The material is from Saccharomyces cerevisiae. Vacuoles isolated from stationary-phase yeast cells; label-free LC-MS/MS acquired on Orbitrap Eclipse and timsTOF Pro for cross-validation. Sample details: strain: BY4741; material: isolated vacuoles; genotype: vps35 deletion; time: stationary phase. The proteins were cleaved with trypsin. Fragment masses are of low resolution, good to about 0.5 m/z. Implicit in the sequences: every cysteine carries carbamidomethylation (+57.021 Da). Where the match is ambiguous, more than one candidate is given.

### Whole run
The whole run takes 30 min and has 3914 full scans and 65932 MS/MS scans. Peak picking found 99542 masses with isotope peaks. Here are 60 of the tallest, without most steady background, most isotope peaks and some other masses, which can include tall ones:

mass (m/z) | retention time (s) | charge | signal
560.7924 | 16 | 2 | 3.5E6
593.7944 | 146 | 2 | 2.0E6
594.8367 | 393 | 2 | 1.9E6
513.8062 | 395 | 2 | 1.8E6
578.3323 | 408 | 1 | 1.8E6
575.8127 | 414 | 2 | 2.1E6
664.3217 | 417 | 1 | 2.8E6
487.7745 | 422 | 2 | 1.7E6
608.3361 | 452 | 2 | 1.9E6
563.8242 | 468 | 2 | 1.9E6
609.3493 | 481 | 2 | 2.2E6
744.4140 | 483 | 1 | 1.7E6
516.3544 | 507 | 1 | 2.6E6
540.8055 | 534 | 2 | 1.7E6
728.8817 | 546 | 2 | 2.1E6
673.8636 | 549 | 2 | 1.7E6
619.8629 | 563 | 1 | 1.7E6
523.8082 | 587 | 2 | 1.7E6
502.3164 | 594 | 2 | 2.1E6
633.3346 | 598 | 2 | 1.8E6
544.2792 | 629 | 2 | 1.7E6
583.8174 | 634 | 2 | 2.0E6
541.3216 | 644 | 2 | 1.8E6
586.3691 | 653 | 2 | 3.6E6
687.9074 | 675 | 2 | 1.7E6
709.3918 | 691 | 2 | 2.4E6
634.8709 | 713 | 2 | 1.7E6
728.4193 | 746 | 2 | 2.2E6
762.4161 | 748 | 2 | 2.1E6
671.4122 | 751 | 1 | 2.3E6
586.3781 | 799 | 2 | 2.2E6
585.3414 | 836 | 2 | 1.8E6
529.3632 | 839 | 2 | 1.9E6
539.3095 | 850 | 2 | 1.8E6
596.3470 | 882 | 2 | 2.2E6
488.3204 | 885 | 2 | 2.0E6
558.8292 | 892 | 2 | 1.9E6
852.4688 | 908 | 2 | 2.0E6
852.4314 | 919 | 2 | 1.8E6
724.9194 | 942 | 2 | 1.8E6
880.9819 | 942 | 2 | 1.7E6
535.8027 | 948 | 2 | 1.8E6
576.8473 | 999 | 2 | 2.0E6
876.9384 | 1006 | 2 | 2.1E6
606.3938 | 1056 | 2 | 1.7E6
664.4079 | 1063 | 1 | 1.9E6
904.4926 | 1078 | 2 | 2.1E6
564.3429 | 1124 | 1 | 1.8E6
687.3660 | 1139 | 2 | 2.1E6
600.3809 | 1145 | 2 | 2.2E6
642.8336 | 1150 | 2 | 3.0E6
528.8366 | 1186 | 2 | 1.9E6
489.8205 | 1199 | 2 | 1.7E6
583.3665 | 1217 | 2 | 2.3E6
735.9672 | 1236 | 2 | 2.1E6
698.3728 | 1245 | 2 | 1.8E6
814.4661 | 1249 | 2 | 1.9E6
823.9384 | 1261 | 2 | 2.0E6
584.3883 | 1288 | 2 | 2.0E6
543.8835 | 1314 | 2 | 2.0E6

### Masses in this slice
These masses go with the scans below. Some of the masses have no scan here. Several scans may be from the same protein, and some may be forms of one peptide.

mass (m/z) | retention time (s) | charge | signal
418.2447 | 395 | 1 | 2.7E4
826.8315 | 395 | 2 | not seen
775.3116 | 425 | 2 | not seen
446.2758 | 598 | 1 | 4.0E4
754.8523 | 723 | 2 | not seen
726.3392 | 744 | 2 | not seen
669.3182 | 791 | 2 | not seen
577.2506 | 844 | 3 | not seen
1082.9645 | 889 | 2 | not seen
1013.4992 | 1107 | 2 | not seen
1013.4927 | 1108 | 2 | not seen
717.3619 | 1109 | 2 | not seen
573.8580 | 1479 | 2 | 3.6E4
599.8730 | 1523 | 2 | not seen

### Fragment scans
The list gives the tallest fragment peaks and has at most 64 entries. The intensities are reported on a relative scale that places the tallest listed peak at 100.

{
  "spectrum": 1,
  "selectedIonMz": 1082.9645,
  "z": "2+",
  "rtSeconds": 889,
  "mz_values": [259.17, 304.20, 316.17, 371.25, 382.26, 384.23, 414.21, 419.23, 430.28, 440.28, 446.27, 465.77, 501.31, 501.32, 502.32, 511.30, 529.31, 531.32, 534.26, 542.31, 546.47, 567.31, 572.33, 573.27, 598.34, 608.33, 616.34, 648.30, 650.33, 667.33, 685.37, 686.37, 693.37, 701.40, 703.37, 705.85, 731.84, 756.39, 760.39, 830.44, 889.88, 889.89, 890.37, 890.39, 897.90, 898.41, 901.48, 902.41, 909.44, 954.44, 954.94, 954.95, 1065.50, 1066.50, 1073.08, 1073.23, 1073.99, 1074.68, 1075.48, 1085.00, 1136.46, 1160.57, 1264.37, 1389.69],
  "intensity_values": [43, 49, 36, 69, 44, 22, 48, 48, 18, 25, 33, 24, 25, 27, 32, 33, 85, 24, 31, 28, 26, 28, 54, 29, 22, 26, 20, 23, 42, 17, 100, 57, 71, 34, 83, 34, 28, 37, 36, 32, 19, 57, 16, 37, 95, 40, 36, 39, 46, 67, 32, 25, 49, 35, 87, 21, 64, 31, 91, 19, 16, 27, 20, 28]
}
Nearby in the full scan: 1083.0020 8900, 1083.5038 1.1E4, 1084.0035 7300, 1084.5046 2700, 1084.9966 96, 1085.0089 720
Likeliest peptide: AWLGTSSPTGAMDNQNDDER
Est. probability: 0.99
Runners-up: none close
Fragment ions:
304.20  y2 +ER
419.23  y3 +D
534.26  y4 +D
648.30  y5 +N
890.39  y7 +NQ
1136.46  y9 +MD
1264.37  y11 +GA
731.84  y13²⁺ +PT
897.90  y17²⁺
954.44  y18²⁺ +L
371.25  b3 +AWL
529.31  b5 +GT
616.34  b6 +S
703.37  b7 +S
901.48  b9 +PT
1160.57  b12 +GAM
1389.69  b14 +DN
511.30  b5-H2O
598.34  b6-H2O
685.37  b7-H2O
501.32  a5
686.37  b7-H2O iso1

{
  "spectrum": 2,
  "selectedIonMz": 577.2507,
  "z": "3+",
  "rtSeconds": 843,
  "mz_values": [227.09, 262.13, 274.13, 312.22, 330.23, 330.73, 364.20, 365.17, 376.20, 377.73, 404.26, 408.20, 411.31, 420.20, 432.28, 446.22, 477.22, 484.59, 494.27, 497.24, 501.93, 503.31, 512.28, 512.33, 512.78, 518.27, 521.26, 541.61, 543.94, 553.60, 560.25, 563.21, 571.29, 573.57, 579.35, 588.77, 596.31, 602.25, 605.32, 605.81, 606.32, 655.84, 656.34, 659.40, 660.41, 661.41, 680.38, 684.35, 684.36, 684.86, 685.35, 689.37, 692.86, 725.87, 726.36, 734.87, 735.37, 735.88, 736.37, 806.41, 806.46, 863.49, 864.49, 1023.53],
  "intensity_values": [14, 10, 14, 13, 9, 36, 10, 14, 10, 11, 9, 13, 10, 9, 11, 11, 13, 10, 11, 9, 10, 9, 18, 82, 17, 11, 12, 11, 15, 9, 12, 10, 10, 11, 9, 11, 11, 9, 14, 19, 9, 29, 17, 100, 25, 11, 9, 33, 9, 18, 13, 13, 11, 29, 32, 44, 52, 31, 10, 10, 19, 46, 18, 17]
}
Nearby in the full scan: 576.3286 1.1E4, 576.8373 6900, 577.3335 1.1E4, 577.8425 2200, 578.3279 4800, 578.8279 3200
Likeliest peptide: TCTGTGECGFFTVHR
Est. probability: 0.99
Runners-up: none close
Fragment ions:
312.22  y2 +HR
411.31  y3 +V
512.33  y4 +T
659.40  y5 +F
330.23  y5²⁺
806.46  y6 +F
863.49  y7 +G
432.28  y7²⁺
1023.53  y8 +C
605.32  y10²⁺ +GE
655.84  y11²⁺ +T
684.35  y12²⁺ +G
734.87  y13²⁺ +T
262.13  b2 +TC
420.20  b4 +TG
521.26  b5 +T
494.27  y4-H2O
560.25  b6-H2O
503.31  b5-H2O or y8-H2O²⁺
571.29  parent-H2O³⁺
864.49  y7 iso1

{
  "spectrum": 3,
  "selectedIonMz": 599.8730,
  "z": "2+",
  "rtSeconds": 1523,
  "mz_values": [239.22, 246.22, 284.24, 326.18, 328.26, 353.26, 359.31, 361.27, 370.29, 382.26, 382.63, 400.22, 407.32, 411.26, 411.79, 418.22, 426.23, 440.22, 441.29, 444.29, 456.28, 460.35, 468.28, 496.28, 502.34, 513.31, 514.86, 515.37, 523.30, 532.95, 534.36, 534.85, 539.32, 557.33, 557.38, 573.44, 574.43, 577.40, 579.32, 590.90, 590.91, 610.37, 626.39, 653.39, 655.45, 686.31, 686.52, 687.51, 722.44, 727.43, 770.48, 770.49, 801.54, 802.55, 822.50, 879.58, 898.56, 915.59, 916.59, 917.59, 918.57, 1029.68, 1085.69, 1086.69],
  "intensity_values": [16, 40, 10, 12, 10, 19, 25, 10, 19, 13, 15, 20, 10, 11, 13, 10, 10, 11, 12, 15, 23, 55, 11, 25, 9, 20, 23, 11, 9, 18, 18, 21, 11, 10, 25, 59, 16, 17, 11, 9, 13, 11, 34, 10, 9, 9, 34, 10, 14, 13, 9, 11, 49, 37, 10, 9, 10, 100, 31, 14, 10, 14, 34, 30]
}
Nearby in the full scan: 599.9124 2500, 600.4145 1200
Likeliest peptide: LGINDILTIVK
Est. probability: 0.99
Runners-up: none close
Fragment ions:
246.22  y2 +VK
359.31  y3 +I
460.35  y4 +T
573.44  y5 +L
686.52  y6 +I
801.54  y7 +D
915.59  y8 +N
514.86  y9²⁺ +I
1085.69  y10 +G
284.24  b3 +LGI
513.31  b5 +ND
626.39  b6 +I
898.56  y8-NH3
496.28  b5-NH3
722.44  b7-NH3
822.50  b8-H2O
370.29  a4
590.91  parent-H2O²⁺
574.43  y5 iso1
687.51  y6 iso1
916.59  y8 iso1

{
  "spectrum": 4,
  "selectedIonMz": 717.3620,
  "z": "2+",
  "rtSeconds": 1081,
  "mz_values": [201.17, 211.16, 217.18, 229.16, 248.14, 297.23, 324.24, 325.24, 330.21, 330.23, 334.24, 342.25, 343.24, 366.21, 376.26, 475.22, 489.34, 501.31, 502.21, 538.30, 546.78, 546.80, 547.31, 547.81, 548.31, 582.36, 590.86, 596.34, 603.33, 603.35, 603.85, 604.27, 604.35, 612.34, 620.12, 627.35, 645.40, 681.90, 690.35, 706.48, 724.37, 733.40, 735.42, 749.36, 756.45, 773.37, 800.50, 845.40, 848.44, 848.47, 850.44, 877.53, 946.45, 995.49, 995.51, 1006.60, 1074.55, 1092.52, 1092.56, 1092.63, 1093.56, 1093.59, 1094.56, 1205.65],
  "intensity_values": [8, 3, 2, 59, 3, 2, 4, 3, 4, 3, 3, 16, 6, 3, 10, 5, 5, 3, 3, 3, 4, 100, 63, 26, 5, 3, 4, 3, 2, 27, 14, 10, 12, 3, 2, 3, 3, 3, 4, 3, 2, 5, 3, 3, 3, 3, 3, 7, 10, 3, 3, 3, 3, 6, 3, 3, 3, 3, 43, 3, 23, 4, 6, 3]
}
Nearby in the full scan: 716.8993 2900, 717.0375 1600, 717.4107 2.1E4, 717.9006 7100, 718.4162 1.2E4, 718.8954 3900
Likeliest peptide: EVIPFDDELQTK
Est. probability: 0.99
Runners-up: none close
Fragment ions:
248.14  y2 +TK
376.26  y3 +Q
489.34  y4 +L
733.40  y6 +DE
848.44  y7 +D
995.49  y8 +F
1092.56  y9 +P
546.80  y9²⁺
1205.65  y10 +I
603.35  y10²⁺
229.16  b2 +EV
342.25  b3 +I
1074.55  y9-H2O
211.16  b2-H2O
324.24  b3-H2O
201.17  a2

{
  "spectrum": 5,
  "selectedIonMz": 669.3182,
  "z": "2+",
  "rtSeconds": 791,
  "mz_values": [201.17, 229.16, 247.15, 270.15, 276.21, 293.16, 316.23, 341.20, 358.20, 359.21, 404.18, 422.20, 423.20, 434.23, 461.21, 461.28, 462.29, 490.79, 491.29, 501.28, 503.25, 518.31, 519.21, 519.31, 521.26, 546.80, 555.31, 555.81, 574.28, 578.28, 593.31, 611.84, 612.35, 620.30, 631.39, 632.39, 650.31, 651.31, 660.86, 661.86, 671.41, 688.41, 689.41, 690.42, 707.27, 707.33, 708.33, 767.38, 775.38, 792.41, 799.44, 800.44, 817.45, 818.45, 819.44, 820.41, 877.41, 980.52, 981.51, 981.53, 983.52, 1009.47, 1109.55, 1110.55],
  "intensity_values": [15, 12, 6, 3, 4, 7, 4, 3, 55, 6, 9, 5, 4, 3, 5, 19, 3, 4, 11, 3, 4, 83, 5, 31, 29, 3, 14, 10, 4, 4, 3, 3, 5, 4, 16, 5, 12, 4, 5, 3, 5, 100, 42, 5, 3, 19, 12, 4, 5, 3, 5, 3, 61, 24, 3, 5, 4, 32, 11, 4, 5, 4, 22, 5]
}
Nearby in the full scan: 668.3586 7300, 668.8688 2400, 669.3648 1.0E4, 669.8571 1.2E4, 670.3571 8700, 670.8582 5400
Likeliest peptide: DIEYEGLGGQTR
Est. probability: 0.99
Runners-up: none close
Fragment ions:
276.21  y2 +TR
404.18  y3 +Q
461.28  y4 +G
518.31  y5 +G
631.39  y6 +L
316.23  y6²⁺
688.41  y7 +G
817.45  y8 +E
980.52  y9 +Y
490.79  y9²⁺
1109.55  y10 +E
555.31  y10²⁺
611.84  y11²⁺ +I
229.16  b2 +DI
358.20  b3 +E
521.26  b4 +Y
650.31  b5 +E
707.33  b6 +G
820.41  b7 +L
877.41  b8 +G
501.28  y5-NH3
671.41  y7-NH3
799.44  y8-H2O
503.25  b4-H2O
201.17  a2
792.41  a7
359.21  b3 iso1
462.29  y4 iso1
519.21  y5 iso1
651.31  b5 iso1
689.41  y7 iso1
708.33  b6 iso1
818.45  y8 iso1
981.51  y9 iso1
1110.55  y10 iso1

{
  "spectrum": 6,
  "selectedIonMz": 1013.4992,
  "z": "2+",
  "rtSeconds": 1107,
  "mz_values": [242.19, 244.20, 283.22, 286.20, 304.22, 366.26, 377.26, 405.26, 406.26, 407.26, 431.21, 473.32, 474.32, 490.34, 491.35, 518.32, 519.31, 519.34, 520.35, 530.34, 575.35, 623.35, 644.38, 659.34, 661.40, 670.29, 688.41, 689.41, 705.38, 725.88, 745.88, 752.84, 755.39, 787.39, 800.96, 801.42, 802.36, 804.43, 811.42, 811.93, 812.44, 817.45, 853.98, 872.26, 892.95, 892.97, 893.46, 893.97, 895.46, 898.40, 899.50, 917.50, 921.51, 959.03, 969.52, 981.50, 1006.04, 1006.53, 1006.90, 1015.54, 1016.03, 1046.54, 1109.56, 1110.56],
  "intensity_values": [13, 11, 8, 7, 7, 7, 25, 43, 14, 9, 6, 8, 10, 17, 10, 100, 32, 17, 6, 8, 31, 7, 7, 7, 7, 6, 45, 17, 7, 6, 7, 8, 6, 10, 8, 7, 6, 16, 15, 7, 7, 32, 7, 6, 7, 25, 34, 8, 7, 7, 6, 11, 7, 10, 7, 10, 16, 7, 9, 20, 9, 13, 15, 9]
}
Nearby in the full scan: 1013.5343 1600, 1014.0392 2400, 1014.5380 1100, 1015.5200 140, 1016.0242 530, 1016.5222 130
Compared with scan 5, the neutral mass is about 688.36 Da heavier. Recurring here: scan 5's y7, y8 and y10. Shifted by that mass: scan 5's b2 to 917.50 (b9 here), b3 to 1046.54 (b10 here).
Likeliest peptide: GAIYLGNDIEYEGLGGQTR
Est. probability: 0.99
Runners-up: none close
Fragment ions:
688.41  y7
817.45  y8 +E
1109.56  y10 +EY
811.42  y15²⁺
892.97  y16²⁺ +Y
242.19  b3 +GAI
405.26  b4 +Y
575.35  b6 +LG
689.41  b7 +N
804.43  b8 +D
917.50  b9 +I
1046.54  b10 +E
787.39  b8-NH3
377.26  a4
490.34  a5
661.40  a7
518.32  y5 or b5
406.26  b4 iso1
1110.56  y10 iso1

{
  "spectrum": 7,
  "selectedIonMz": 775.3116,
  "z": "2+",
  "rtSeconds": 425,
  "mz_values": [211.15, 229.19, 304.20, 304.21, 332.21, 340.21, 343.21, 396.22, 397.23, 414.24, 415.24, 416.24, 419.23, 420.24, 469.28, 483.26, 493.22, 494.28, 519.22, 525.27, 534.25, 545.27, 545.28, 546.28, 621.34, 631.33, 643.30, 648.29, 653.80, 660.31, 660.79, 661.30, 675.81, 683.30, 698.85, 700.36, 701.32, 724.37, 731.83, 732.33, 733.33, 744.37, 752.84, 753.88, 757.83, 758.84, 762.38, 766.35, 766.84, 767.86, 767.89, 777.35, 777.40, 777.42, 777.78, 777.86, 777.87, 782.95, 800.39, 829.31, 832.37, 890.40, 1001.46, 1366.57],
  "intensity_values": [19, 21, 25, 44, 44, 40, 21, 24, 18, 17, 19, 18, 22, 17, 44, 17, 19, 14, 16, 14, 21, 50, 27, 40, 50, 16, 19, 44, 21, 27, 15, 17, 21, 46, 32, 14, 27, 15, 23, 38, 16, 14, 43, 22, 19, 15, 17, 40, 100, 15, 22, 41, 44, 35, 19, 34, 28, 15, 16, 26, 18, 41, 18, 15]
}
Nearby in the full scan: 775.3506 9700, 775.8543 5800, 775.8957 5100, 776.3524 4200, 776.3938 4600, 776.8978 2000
Compared with scan 1, the neutral mass is about 615.31 Da lighter. Recurring here: that scan's y2, y3, y4, y5, y7 and y13²⁺. Shifted by that mass: scan 1's b12 to 545.27 (b6 here).
Likeliest peptide: SPTGAMDNQNDDER
Est. probability: 0.99
Runners-up: none close
Fragment ions:
304.21  y2 +ER
419.23  y3 +D
534.25  y4 +D
648.29  y5 +N
890.40  y7 +NQ
683.30  y12²⁺
731.83  y13²⁺ +P
343.21  b4
414.24  b5 +A
545.27  b6 +M
660.31  b7 +D
631.33  y5-NH3
396.22  b5-H2O
766.35  parent-H2O²⁺

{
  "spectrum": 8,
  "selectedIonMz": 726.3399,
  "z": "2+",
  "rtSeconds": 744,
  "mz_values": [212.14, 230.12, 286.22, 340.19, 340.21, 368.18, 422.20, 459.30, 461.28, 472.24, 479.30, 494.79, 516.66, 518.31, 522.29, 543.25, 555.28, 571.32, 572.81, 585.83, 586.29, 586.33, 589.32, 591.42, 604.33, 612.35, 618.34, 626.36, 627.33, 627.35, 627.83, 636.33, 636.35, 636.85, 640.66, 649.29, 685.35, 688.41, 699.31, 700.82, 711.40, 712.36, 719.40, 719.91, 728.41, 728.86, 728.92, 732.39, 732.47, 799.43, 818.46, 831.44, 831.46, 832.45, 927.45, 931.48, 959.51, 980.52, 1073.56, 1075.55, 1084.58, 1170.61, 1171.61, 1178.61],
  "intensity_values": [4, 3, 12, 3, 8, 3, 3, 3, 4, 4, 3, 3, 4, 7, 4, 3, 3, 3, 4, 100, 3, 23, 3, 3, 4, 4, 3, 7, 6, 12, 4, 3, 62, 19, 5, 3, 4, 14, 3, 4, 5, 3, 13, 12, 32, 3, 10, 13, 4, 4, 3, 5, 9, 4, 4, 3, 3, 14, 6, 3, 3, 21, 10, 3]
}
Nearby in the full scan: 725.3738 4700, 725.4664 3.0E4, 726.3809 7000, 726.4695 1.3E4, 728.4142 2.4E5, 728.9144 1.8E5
Relative to scan 5, the neutral mass is about 114.04 Da heavier. Shared peaks include scan 5's y4, y5, y7 and y9. Moved by the same mass: that scan's b3 to 472.24 (b4 here).
Likeliest peptide: NDIEYEGLGGQTR
Est. probability: 0.80
Runners-up: none close
Fragment ions:
461.28  y4
518.31  y5 +G
688.41  y7 +GL
980.52  y9 +YE
230.12  b2 +ND
472.24  b4 +IE
799.43  y8-H2O
212.14  b2-H2O
618.34  b5-NH3

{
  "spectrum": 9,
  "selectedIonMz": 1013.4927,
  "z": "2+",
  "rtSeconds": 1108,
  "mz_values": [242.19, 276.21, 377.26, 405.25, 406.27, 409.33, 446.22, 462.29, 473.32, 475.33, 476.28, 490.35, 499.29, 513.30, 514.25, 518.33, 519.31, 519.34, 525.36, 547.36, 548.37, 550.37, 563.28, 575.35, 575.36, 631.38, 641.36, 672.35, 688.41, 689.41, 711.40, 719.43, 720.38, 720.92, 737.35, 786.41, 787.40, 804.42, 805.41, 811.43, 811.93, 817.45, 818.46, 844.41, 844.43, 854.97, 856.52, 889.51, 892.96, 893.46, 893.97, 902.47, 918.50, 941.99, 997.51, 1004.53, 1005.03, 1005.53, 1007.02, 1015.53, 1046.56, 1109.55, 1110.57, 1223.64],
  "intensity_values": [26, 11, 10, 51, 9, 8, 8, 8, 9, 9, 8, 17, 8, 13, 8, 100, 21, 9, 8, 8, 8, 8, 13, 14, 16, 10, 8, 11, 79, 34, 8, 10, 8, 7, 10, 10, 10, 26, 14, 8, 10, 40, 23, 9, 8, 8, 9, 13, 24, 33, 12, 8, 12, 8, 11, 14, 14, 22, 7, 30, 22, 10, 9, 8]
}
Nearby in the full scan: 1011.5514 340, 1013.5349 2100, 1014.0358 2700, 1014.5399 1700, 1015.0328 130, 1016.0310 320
The same precursor as scan 6 and at about the same time. Shared peaks include scan 6's b6, b8, b10, y7, y8, y10, y15²⁺ and y16²⁺.
Likeliest peptide: GAIYLGNDIEYEGLGGQTR
Est. probability: 0.99
Runners-up: none close
Fragment ions:
276.21  y2 +TR
631.38  y6
688.41  y7 +G
817.45  y8 +E
1109.55  y10 +EY
811.43  y15²⁺
892.96  y16²⁺ +Y
242.19  b3 +GAI
405.25  b4 +Y
575.36  b6 +LG
804.42  b8 +ND
1046.56  b10 +IE
672.35  b7-NH3
786.41  b8-H2O
787.40  b8-NH3
377.26  a4
490.35  a5
547.36  a6
889.51  a9
518.33  y5 or b5
1004.53  parent-H2O²⁺
406.27  b4 iso1
805.41  b8 iso1
818.46  y8 iso1
1110.57  y10 iso1

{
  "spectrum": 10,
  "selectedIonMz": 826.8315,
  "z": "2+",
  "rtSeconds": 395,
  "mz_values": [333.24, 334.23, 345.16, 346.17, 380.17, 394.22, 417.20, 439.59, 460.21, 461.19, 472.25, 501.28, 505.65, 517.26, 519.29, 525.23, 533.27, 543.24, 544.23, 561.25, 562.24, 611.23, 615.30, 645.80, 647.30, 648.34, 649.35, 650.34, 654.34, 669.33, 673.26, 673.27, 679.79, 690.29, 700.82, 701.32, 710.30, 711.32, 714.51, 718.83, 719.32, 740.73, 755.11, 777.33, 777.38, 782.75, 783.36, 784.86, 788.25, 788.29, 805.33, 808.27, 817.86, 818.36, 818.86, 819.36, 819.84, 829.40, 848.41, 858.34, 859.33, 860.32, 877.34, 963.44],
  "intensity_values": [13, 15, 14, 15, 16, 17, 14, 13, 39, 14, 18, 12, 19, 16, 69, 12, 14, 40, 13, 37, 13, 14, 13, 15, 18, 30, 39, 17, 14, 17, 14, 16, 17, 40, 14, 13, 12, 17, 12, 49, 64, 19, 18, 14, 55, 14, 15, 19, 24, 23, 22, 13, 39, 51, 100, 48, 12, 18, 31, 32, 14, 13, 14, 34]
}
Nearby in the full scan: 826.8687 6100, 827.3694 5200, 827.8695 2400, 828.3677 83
Likeliest peptide: SEENTEDAEEGEGTR
Est. probability: 0.99
Runners-up: none close
Fragment ions:
333.24  y3 +GTR
519.29  y5 +GE
648.34  y6 +E
777.38  y7 +E
848.41  y8 +A
963.44  y9 +D
654.34  y12²⁺ +NTE
718.83  y13²⁺ +E
783.36  y14²⁺ +E
346.17  b3 +SEE
460.21  b4 +N
561.25  b5 +T
690.29  b6 +E
805.33  b7 +D
501.28  y5-H2O
543.24  b5-H2O
673.27  b6-NH3
788.25  b7-NH3
858.34  b8-H2O
533.27  a5
817.86  parent-H2O²⁺
461.19  b4 iso1
562.24  b5 iso1

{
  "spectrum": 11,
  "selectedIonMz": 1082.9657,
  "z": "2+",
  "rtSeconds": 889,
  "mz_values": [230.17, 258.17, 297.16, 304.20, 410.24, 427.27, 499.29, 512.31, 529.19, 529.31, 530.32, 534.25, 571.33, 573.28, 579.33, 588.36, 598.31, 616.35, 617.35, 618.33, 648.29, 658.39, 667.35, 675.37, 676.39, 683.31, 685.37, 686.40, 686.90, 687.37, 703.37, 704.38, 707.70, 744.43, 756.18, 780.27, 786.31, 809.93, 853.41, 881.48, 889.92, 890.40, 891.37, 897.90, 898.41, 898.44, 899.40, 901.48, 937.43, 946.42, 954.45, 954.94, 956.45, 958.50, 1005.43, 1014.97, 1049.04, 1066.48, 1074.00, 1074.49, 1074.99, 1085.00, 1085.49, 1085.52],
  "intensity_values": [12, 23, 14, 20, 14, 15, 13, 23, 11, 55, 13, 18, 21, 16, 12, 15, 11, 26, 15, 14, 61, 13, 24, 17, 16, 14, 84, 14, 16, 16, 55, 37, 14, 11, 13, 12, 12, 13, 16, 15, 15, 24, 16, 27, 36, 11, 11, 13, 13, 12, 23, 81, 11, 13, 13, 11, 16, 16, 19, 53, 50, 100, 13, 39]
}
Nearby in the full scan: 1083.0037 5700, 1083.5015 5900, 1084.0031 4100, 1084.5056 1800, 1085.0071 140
Same precursor as scan 1 and at about the same time. Recurring here: scan 1's b7, b9, y2, y4, y5, y7, y17²⁺ and y18²⁺.
Likeliest peptide: AWLGTSSPTGAMDNQNDDER
Est. probability: 0.99
Runners-up: none close
Fragment ions:
304.20  y2 +ER
534.25  y4 +DD
648.29  y5 +N
890.40  y7 +NQ
1005.43  y8 +D
683.31  y12²⁺
897.90  y17²⁺
954.45  y18²⁺ +L
258.17  b2 +AW
529.31  b5 +LGT
616.35  b6 +S
703.37  b7 +S
901.48  b9 +PT
958.50  b10 +G
410.24  b4-H2O
598.31  b6-H2O
685.37  b7-H2O
230.17  a2
588.36  a6
675.37  a7
1074.00  parent-H2O²⁺
530.32  b5 iso1
686.40  b7-H2O iso1
891.37  y7 iso1

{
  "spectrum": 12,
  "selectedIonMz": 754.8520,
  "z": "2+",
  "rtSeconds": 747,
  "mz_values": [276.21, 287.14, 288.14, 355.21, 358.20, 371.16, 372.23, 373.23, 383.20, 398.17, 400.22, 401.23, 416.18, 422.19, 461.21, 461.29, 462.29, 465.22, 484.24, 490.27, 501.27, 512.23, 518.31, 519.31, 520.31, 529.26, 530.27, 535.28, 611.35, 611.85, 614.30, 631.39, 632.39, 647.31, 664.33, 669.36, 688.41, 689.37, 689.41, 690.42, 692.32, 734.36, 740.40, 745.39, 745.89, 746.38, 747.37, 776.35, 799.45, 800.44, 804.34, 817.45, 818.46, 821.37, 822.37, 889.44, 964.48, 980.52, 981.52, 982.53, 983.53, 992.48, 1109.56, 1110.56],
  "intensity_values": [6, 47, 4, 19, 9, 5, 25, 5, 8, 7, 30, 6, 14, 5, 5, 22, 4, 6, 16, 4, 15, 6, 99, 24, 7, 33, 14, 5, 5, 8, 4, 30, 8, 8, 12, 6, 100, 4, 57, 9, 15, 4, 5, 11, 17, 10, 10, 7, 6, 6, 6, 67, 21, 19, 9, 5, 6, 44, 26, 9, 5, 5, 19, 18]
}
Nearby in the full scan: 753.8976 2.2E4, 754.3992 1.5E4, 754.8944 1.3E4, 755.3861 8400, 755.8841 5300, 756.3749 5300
Against scan 5, the neutral mass is about 171.07 Da heavier. Recurring here: scan 5's y4, y5, y6, y7, y8, y9, y10 and y11²⁺. Moved by the same mass: that scan's b2 to 400.22 (b4 here), b3 to 529.26 (b5 here), b4 to 692.32 (b6 here), b5 to 821.37 (b7 here).
Likeliest peptide: GNDIEYEGLGGQTR
Est. probability: 0.99
Runners-up: none close
Fragment ions:
276.21  y2 +TR
461.29  y4 +GQ
518.31  y5 +G
631.39  y6 +L
688.41  y7 +G
817.45  y8 +E
980.52  y9 +Y
1109.56  y10 +E
611.85  y11²⁺ +I
669.36  y12²⁺ +D
287.14  b3 +GND
400.22  b4 +I
529.26  b5 +E
692.32  b6 +Y
821.37  b7 +E
614.30  y6-NH3
799.45  y8-H2O
383.20  b4-NH3
512.23  b5-NH3
804.34  b7-NH3
372.23  a4
664.33  a6
501.27  a5 or y5-NH3
745.89  parent-H2O²⁺
401.23  b4 iso1
462.29  y4 iso1
519.31  y5 iso1
530.27  b5 iso1
632.39  y6 iso1
689.37  y7 iso1
818.46  y8 iso1
822.37  b7 iso1
981.52  y9 iso1

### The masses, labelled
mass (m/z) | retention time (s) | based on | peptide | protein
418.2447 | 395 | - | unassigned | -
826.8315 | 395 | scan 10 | SEENTEDAEEGEGTR | SGF29
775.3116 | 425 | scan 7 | SPTGAMDNQNDDER | TMS1
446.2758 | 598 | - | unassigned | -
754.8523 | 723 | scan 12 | GNDIEYEGLGGQTR | TMS1
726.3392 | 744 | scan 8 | NDIEYEGLGGQTR (uncertain) | TMS1, if the peptide is right
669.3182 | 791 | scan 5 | DIEYEGLGGQTR | TMS1
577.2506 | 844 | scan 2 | TCTGTGECGFFTVHR | TMS1
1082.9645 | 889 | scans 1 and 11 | AWLGTSSPTGAMDNQNDDER | TMS1
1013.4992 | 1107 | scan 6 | GAIYLGNDIEYEGLGGQTR | TMS1
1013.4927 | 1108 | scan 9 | GAIYLGNDIEYEGLGGQTR | TMS1
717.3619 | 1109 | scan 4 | EVIPFDDELQTK | SGF29
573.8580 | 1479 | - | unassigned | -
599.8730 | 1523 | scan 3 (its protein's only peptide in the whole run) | LGINDILTIVK | EAF5 (rests on one peptide)

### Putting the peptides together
- Scans 1, 2, 5, 6, 7, 9, 11 and 12: 6 peptides of Membrane protein TMS1 (TMS1, Q12116). These scans cover residues 73-87, 329-347 and 373-392 of its 473 residues. Scan 8 may belong here too.
- Scans 4 and 10: 2 peptides of SAGA complex subunit SGF29 (SGF29, P25554). These scans cover residues 20-31 and 83-97 of its 259 residues.